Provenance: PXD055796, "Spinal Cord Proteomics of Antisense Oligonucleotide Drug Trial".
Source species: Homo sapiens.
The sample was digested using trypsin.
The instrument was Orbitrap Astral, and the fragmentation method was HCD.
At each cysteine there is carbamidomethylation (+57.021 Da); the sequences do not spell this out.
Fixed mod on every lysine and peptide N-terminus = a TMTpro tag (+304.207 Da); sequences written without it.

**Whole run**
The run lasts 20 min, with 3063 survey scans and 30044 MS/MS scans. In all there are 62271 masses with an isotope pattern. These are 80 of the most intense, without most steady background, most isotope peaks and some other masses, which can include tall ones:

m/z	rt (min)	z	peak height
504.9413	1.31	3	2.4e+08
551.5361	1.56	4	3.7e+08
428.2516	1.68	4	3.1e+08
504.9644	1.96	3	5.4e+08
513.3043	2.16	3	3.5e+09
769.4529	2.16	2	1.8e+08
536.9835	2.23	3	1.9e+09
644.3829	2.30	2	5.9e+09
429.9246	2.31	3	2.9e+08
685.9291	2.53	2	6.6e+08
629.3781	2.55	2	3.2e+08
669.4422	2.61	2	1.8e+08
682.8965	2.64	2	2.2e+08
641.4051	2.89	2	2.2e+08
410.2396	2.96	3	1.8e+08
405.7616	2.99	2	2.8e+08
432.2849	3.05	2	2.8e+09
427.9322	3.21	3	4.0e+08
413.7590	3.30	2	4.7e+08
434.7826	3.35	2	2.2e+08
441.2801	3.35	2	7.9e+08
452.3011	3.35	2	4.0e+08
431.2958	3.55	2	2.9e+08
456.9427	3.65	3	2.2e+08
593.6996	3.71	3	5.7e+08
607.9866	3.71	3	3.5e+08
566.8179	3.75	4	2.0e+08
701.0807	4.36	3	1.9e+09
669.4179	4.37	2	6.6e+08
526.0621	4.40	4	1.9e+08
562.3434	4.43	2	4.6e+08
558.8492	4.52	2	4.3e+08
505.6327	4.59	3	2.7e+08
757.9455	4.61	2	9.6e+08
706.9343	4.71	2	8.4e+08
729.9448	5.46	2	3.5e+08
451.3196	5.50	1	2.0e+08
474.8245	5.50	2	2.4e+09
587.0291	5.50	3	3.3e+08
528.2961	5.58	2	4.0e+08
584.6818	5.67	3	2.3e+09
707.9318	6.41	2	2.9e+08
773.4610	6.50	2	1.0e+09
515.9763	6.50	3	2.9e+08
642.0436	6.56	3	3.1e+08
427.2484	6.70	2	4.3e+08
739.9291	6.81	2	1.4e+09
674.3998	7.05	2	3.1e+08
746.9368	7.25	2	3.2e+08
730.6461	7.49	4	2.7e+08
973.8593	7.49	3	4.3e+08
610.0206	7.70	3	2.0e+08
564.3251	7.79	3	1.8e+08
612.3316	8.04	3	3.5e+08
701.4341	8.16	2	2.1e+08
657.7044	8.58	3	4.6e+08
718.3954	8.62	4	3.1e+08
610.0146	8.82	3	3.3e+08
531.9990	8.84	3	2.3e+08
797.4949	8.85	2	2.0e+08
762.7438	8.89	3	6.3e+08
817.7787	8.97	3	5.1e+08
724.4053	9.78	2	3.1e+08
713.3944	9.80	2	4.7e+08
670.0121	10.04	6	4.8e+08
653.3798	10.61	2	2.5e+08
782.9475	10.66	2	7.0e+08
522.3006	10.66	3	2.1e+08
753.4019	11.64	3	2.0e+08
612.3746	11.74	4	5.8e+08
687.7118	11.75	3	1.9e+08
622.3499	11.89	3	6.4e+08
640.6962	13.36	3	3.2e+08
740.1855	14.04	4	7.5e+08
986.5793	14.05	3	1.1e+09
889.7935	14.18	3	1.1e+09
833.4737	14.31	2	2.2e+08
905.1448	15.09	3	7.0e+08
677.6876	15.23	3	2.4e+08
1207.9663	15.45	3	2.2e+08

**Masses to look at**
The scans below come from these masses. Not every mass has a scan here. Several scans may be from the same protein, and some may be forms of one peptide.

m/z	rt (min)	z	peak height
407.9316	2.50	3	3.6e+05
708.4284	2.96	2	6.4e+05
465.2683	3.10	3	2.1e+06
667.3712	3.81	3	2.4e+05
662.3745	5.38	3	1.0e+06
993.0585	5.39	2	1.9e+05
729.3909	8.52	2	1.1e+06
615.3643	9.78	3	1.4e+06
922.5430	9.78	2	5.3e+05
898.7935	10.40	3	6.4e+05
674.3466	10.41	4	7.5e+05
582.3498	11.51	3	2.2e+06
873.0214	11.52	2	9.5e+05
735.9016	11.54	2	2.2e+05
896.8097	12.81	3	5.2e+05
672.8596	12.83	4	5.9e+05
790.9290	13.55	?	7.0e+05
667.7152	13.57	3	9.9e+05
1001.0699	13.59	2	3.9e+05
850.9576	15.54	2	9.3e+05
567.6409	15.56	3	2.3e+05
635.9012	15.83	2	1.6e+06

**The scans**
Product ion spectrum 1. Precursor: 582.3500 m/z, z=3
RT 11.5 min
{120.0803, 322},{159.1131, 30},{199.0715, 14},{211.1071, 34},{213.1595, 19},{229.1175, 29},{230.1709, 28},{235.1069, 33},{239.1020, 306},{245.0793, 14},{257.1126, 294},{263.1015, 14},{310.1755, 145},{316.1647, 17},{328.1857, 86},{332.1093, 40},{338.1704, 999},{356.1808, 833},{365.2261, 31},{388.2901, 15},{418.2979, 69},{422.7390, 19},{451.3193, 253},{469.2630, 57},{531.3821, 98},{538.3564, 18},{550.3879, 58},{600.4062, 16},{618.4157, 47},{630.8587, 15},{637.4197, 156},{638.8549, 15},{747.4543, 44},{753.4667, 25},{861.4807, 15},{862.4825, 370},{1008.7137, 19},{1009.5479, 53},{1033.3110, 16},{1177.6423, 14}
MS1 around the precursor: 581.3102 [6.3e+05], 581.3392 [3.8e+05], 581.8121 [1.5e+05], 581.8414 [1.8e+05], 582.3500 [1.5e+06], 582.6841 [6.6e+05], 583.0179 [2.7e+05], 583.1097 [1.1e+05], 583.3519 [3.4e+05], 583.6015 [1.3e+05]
Ion assignments: y1+ (451.3193), y2+ (550.3879), y3+ (637.4197), b1+ (418.2979), b2+ (531.3821), b3+ (618.4157), b4+ (747.4543), b5+ (862.4825), b6+ (1009.5479), b3-H2O+ (600.4062), b8-H2O+ (1177.6423), int. SED (332.1093), immonium F (120.0803)
Peptide: LLSEDFVSVK
Assignment confidence: firm

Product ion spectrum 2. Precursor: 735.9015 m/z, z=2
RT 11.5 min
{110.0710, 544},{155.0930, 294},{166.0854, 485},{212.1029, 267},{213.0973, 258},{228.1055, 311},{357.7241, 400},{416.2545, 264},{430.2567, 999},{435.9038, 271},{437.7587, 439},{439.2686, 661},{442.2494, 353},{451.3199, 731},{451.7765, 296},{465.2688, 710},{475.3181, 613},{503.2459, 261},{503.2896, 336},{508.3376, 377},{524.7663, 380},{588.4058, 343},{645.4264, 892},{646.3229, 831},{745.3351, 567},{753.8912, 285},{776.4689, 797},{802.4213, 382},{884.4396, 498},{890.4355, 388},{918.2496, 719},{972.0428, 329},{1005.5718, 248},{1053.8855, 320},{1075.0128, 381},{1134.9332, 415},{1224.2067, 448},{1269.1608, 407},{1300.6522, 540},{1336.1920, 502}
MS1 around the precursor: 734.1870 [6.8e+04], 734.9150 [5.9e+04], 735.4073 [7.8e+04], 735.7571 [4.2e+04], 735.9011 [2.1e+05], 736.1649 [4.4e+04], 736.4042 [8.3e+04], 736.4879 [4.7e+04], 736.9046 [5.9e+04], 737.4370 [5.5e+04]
Ion assignments: y1+ (166.0854), b2+ (475.3181), b3+ (588.4058), b4+ (645.4264), b5+ (776.4689), b8+ (1005.5718)
Peptide: AVIGMTAGATGAF
Assignment confidence: firm

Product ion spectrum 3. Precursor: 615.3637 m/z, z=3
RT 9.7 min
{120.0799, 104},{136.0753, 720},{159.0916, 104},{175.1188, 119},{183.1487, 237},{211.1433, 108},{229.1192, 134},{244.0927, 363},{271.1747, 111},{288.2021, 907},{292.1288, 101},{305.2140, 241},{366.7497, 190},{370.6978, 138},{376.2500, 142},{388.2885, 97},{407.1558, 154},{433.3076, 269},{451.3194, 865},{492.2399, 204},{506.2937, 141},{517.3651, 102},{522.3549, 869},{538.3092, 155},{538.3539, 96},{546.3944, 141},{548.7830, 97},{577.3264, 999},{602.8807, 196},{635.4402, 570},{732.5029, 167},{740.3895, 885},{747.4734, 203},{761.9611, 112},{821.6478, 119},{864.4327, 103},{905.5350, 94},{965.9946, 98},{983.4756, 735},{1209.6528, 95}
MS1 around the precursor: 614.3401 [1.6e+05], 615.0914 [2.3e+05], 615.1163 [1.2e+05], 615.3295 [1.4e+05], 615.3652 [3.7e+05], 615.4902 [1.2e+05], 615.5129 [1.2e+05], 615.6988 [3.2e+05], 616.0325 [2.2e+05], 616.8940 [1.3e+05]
Ion assignments: y1+ (451.3194), y2+ (522.3549), y3+ (635.4402), b2+ (506.2937), b3+ (577.3264), b4+ (740.3895), b6+ (983.4756), b8+ (1209.6528), y1-H2O+ (433.3076), int. DL (229.1192), int. QD (244.0927), int. YQ (292.1288), int. YQD (407.1558), immonium Y (136.0753), whole tag (305.2140)
Peptide: SNAYQDLLLAK
Assignment confidence: firm

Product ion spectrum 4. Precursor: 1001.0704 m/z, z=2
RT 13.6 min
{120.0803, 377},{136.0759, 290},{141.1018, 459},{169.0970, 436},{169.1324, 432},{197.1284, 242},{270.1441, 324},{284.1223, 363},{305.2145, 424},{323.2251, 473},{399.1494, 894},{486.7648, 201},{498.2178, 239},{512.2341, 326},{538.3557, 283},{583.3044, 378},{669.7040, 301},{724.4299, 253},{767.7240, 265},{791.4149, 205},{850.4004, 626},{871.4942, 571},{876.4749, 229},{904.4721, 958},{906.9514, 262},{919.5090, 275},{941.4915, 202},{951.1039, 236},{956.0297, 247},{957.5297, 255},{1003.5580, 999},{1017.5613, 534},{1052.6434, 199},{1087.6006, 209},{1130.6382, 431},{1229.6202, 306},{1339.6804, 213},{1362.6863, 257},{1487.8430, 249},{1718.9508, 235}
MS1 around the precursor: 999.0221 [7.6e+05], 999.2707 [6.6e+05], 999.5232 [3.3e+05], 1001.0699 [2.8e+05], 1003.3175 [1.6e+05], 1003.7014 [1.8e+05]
Ion assignments: y2+ (538.3557), y3+ (724.4299), y4+ (871.4942), b5+ (904.4721), b6+ (1017.5613), b7+ (1130.6382), a5+ (876.4749), immonium F (120.0803), whole tag (305.2145)
Peptide: QDNEILIFWSK
Assignment confidence: firm

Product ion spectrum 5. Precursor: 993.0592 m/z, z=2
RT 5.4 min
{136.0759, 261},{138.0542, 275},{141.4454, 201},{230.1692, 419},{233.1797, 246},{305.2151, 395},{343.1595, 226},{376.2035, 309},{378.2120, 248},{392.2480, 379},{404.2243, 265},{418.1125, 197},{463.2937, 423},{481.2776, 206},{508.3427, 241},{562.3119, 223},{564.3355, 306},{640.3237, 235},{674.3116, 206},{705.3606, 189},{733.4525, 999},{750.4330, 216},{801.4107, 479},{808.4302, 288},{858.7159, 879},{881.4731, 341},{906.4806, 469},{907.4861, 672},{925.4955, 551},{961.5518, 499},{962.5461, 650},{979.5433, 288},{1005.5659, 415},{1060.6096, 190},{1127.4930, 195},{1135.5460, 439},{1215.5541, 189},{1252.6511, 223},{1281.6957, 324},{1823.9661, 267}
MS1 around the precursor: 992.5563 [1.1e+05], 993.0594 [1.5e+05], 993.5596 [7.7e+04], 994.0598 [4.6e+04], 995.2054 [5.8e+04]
Ion assignments: y2+ (508.3427), y5+ (733.4525), y7+ (961.5518), y7++ (481.2776), y8+ (1060.6096), b1+ (392.2480), b3+ (564.3355), b5+ (750.4330), b7-H2O+ (906.4806), b8-H2O+ (1005.5659), whole tag (305.2151), b7-H2O+ isotope (907.4861)
Peptide: SATVSSSVPMPAGGK picked at isotope +1
Assignment confidence: firm

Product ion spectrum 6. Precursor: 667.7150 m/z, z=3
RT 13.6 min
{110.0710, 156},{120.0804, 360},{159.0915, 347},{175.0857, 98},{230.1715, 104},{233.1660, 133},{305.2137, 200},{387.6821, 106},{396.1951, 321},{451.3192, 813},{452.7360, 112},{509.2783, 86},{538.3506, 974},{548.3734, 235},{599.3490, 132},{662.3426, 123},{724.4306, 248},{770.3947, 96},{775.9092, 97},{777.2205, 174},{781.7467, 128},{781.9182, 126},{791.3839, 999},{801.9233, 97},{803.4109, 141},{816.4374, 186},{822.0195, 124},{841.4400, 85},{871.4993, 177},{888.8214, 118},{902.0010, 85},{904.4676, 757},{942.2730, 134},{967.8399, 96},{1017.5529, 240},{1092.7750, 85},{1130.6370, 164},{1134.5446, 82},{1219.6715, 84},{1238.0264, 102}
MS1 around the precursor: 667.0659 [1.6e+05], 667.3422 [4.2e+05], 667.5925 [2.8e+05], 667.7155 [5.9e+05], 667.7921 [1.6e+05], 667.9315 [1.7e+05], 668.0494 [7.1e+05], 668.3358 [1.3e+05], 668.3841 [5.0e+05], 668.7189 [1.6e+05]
Same neutral mass as scan 4, at another charge and at about the same time. Recurring here: scan 4's b5+, b6+, b7+, y2+, y3+ and y4+.
Ion assignments: y1+ (451.3192), y2+ (538.3506), y3+ (724.4306), y4+ (871.4993), b3+ (662.3426), b4+ (791.3839), b5+ (904.4676), b6+ (1017.5529), b7+ (1130.6370), immonium F (120.0804), immonium W (159.0915), whole tag (305.2137)
Peptide: QDNEILIFWSK
Assignment confidence: firm

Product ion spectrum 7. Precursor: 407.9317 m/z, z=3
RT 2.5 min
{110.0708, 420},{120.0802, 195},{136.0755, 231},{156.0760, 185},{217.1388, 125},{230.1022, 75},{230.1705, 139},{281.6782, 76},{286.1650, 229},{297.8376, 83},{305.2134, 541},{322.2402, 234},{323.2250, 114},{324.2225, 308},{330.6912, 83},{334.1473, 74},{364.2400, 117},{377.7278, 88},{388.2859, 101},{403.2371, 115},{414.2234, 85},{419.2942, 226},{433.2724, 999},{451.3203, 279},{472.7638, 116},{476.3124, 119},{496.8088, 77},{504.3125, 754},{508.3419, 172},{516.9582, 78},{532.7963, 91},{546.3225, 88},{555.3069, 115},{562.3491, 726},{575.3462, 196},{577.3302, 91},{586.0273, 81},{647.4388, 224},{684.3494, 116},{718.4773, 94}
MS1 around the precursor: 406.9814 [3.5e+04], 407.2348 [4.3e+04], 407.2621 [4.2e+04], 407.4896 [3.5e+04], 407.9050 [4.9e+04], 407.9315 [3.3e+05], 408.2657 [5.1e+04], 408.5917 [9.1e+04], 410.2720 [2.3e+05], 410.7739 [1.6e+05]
Ion assignments: y1+ (451.3203), y4+ (718.4773), b2+ (433.2724), b3+ (504.3125), a3+ (476.3124), whole tag (305.2134)
Peptide: GAAGLPK
Assignment confidence: fair

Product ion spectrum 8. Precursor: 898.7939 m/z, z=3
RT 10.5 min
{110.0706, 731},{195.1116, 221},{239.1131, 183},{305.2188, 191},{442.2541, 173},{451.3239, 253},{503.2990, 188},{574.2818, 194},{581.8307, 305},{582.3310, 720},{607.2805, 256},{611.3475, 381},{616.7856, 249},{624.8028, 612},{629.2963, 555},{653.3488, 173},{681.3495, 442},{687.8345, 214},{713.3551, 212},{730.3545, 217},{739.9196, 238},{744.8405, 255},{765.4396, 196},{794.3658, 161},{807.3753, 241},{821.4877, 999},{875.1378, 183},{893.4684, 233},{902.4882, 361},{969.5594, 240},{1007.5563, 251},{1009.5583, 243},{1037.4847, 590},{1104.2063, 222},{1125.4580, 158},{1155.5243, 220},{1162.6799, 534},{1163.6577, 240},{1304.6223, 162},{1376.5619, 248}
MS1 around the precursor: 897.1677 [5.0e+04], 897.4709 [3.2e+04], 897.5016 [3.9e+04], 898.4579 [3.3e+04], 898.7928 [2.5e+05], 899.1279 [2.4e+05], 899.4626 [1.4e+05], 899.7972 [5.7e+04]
Ion assignments: y1+ (451.3239), y2+ (611.3475), y4+ (821.4877), y7+ (1162.6799), y7++ (581.8307), b6+ (1037.4847), b8-H2O++ (629.2963), immonium H (110.0706)
Peptide: SQCLEDHTWAPPFPICK
Assignment confidence: good

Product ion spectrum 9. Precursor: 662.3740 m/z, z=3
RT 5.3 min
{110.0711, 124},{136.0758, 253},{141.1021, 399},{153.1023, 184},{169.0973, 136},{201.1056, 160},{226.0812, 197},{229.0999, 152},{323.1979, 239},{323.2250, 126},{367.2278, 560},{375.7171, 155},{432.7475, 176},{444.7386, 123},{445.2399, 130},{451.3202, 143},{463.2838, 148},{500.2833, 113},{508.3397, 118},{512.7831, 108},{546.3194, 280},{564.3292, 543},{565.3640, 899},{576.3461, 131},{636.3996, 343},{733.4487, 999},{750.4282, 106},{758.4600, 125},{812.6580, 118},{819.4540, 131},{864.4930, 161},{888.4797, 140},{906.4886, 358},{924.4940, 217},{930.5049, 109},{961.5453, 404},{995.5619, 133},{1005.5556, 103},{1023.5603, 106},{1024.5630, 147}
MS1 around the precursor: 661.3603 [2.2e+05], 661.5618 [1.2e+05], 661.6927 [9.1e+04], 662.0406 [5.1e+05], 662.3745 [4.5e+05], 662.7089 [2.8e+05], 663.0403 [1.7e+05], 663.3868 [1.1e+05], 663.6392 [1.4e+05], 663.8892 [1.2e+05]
Ion assignments: y1+ (451.3202), y2+ (508.3397), y3+ (565.3640), y4+ (636.3996), y5+ (733.4487), y5++ (367.2278), y6+ (864.4930), y6++ (432.7475), y7+ (961.5453), b2+ (463.2838), b3+ (564.3292), b5+ (750.4282), b7+ (924.4940), b8+ (1023.5603), b3-H2O+ (546.3194), b6-H2O+ (819.4540), b7-H2O+ (906.4886), b8-H2O+ (1005.5556), a8+ (995.5619), int. PA-CO (141.1021), int. PA (169.0973), int. PM-CO (201.1056), int. PM (229.0999), b8+ isotope (1024.5630)
Peptide: SATVSSSVPMPAGGK picked at isotope +1
Assignment confidence: firm

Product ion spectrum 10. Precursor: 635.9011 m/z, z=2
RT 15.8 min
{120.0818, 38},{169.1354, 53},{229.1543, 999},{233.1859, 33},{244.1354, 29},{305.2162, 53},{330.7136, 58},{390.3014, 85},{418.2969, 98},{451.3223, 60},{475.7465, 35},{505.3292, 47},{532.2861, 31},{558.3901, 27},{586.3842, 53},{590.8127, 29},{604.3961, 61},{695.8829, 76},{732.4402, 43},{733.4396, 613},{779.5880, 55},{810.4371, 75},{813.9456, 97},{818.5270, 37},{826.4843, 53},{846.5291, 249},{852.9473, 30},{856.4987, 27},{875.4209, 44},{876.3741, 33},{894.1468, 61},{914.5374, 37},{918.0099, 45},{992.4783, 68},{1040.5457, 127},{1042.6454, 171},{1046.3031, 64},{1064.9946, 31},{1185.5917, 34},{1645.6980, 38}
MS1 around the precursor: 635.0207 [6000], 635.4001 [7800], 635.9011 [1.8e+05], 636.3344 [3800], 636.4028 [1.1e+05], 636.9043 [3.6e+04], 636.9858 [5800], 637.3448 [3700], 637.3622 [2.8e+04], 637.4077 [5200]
Ion assignments: y2+ (229.1543), b1+ (418.2969), b2+ (505.3292), b3+ (604.3961), b4+ (733.4396), b5+ (846.5291), b7+ (1042.6454), b3-H2O+ (586.3842), a1+ (390.3014), a5+ (818.5270), whole tag (305.2162)
Peptide: ISVELPVPI
Assignment confidence: firm

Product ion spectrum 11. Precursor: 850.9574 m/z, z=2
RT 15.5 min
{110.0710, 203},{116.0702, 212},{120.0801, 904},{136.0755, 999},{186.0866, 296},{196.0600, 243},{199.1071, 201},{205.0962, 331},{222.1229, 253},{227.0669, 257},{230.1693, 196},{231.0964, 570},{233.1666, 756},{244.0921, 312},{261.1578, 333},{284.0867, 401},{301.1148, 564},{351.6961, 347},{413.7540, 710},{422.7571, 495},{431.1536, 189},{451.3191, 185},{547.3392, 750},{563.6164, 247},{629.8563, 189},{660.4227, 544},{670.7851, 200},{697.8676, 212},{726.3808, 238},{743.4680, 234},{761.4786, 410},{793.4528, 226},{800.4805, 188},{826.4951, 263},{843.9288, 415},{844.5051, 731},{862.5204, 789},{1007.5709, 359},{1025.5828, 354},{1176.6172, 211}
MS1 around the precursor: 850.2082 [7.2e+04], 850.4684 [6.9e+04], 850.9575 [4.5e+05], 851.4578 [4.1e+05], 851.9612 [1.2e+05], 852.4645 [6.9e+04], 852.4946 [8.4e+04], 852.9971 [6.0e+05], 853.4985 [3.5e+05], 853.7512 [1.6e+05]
Ion assignments: y1+ (116.0702), y2+ (231.0964), b2+ (547.3392), b3+ (660.4227), b4+ (761.4786), b5+ (862.5204), b6+ (1025.5828), b4-H2O+ (743.4680), b5-H2O+ (844.5051), b6-H2O+ (1007.5709), int. GQ (186.0866), int. FG (205.0962), int. QD (244.0921), int. LF (261.1578), int. GQD (301.1148), immonium F (120.0801), immonium Y (136.0755)
Peptide: LELTTYLFGQDP
Assignment confidence: firm

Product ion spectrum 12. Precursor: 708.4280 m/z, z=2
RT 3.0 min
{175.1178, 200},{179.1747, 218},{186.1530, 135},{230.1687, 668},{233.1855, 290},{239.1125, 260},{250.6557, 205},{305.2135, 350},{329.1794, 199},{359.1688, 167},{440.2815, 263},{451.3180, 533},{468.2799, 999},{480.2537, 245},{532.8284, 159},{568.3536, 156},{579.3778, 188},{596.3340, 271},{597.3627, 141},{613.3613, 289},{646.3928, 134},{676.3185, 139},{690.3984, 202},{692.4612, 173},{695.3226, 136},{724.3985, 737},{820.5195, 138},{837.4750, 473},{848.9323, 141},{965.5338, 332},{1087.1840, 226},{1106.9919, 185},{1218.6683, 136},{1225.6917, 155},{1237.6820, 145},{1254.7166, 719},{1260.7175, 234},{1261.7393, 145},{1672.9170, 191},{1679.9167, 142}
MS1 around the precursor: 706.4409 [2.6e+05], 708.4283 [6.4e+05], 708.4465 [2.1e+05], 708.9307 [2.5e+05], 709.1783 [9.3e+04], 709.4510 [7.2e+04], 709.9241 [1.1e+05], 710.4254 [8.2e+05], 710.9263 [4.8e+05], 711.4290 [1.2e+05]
Ion assignments: y1+ (451.3180), y2+ (579.3778), y3+ (692.4612), b1+ (468.2799), b4+ (724.3985), b5+ (837.4750), b6+ (965.5338), a1+ (440.2815), whole tag (305.2135)
Peptide: YGQALQK
Assignment confidence: fair
Other contenders: YQGALQK, speculative; YGAQLQK, speculative

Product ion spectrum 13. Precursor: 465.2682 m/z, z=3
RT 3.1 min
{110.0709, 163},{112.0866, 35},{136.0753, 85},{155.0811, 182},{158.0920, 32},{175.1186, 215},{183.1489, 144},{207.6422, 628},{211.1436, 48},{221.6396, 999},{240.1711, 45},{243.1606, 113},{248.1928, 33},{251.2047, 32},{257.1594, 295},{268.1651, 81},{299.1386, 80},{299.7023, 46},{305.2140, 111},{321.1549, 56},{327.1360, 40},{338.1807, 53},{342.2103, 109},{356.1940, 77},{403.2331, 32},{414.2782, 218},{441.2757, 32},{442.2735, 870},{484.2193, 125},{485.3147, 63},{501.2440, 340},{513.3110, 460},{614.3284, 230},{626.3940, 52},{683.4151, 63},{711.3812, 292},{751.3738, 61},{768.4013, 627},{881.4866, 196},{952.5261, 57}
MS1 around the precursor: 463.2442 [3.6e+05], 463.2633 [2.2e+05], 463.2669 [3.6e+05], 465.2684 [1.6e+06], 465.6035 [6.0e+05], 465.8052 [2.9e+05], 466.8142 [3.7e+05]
Ion assignments: y1+ (175.1186), y2+ (338.1807), y3+ (501.2440), y4+ (614.3284), y5+ (711.3812), y5++ (356.1940), y6+ (768.4013), y7+ (881.4866), y8+ (952.5261), b1+ (442.2735), b1++ (221.6396), b2+ (513.3110), b2++ (257.1594), b3+ (626.3940), b4+ (683.4151), b4++ (342.2103), y1-NH3+ (158.0920), y2-NH3+ (321.1549), y3-NH3+ (484.2193), y6-NH3+ (751.3738), a1+ (414.2782), a2+ (485.3147), int. GP (155.0811), int. PI-CO (183.1489), int. PI (211.1436), int. LGP (268.1651), int. YY-CO (299.1386), int. YY (327.1360), immonium H (110.0709), immonium R-NH3 (112.0866), immonium Y (136.0753), whole tag (305.2140)
Peptide: HALGPIYYR
Assignment confidence: firm

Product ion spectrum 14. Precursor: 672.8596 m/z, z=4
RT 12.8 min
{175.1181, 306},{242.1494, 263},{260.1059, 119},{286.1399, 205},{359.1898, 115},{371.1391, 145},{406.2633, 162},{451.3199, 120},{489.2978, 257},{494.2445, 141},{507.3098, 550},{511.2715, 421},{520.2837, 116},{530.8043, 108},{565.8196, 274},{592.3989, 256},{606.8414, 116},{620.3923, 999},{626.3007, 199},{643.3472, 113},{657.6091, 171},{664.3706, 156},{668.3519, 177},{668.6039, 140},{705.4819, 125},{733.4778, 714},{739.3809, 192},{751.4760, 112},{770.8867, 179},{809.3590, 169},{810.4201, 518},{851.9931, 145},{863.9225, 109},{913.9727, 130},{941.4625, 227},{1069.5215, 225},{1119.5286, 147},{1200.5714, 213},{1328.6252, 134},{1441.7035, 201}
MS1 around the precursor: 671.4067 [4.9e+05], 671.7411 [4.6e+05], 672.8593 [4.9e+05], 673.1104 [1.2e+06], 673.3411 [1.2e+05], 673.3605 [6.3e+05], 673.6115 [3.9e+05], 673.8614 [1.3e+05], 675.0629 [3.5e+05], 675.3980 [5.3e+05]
Ion assignments: y1+ (175.1181), y4+ (511.2715), y5+ (626.3007), y6+ (739.3809), y7+ (810.4201), y8+ (941.4625), y9+ (1069.5215), y10+ (1200.5714), y11+ (1328.6252), y12+ (1441.7035), y13++ (770.8867), y15++ (863.9225), b1+ (406.2633), b2+ (507.3098), b3+ (620.3923), b4+ (733.4778), y4-NH3+ (494.2445), b2-H2O+ (489.2978), a3+ (592.3989), a4+ (705.4819), parent-H2O++++ (668.3519), parent-NH3++++ (668.6039), int. LQ (242.1494), int. QM (260.1059), int. DAV (286.1399)
Peptide: TTLLQTDAVLQMQMAIDQAHR
Assignment confidence: firm

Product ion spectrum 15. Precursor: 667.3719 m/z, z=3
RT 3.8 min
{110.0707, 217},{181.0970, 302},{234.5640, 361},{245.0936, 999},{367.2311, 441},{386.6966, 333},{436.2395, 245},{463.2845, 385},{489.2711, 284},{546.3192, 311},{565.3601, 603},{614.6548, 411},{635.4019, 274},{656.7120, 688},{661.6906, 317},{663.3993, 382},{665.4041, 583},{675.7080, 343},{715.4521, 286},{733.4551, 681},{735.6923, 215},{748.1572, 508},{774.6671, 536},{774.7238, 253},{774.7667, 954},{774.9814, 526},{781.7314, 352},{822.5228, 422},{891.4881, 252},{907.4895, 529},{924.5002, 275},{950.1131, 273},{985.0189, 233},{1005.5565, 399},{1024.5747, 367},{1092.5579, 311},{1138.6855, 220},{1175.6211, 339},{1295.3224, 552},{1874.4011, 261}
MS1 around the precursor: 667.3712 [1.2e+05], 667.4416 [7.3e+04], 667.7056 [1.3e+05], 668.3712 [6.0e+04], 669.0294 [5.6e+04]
Ion assignments: y3+ (565.3601), y5+ (733.4551), y5++ (367.2311), y7++ (489.2711), b2+ (463.2845), b4+ (663.3993), b7+ (924.5002), b3-H2O+ (546.3192), b8-H2O+ (1005.5565), a4+ (635.4019), parent-NH3+++ (661.6906)
Peptide: SATVSSSVPM(ox)PAGGK
Assignment confidence: good

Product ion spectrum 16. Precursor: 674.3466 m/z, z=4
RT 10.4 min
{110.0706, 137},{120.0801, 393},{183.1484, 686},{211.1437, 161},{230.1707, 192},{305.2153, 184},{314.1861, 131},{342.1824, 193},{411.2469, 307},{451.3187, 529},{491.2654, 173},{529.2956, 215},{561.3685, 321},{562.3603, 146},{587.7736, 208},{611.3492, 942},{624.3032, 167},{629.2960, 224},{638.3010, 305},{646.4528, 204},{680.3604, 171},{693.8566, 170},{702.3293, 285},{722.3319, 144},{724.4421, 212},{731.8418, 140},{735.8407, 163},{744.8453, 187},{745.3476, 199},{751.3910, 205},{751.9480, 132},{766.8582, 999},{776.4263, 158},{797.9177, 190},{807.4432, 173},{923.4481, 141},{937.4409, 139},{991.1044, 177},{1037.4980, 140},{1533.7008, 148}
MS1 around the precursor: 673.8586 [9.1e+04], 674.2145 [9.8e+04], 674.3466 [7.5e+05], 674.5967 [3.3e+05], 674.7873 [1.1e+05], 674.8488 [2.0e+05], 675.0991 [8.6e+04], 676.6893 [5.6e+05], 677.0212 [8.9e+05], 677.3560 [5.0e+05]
Ion assignments: y1+ (451.3187), y2+ (611.3492), y4++ (411.2469), b7++ (587.7736), b8++ (638.3010), b10++ (766.8582), b13++ (937.4409), b8-H2O++ (629.2960), b9-H2O++ (722.3319), int. PI-CO (183.1484), int. PI (211.1437), int. PPF (342.1824), immonium H (110.0706), immonium F (120.0801), whole tag (305.2153)
Peptide: SQCLEDHTWAPPFPICK
Assignment confidence: firm

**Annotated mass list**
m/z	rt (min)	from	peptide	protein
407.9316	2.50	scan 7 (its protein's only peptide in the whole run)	GAAGLPK (uncertain)	UNCX, if the peptide is right (rests on one peptide)
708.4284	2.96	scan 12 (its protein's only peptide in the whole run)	YGQALQK (uncertain)	FCHSD1, if the peptide is right (rests on one peptide)
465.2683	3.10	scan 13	HALGPIYYR	RAB21
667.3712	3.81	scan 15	SATVSSSVPM(ox)PAGGK	SPATA20
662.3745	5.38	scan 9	SATVSSSVPMPAGGK picked at isotope +1	SPATA20
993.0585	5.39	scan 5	SATVSSSVPMPAGGK picked at isotope +1	SPATA20
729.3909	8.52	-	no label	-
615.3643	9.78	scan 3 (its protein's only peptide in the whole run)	SNAYQDLLLAK	RGS6 (rests on one peptide)
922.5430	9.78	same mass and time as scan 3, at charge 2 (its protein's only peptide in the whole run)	SNAYQDLLLAK	RGS6 (rests on one peptide)
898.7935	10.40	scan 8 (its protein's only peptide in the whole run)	SQCLEDHTWAPPFPICK	C4BPB (rests on one peptide)
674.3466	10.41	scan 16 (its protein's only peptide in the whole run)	SQCLEDHTWAPPFPICK	C4BPB (rests on one peptide)
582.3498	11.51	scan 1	LLSEDFVSVK	SPATA20
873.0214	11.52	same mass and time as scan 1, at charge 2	LLSEDFVSVK	SPATA20
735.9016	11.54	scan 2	AVIGMTAGATGAF	SLC25A11
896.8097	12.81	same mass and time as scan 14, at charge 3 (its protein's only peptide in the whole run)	TTLLQTDAVLQMQMAIDQAHR	HERC4 (rests on one peptide)
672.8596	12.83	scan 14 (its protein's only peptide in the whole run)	TTLLQTDAVLQMQMAIDQAHR	HERC4 (rests on one peptide)
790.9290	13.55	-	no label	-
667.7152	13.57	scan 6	QDNEILIFWSK	CRP
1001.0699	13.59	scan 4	QDNEILIFWSK	CRP
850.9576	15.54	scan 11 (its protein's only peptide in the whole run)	LELTTYLFGQDP	SIGMAR1 (rests on one peptide)
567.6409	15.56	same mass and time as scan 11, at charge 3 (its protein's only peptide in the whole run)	LELTTYLFGQDP	SIGMAR1 (rests on one peptide)
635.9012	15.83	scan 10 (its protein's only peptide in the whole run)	ISVELPVPI	IGSF1 (rests on one peptide)

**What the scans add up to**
- Scans 1, 5, 9 and 15: 2 peptides of Spermatogenesis-associated protein 20 (SPATA20, Q8TB22). These scans cover residues 36-50 and 129-138 of its 786 residues.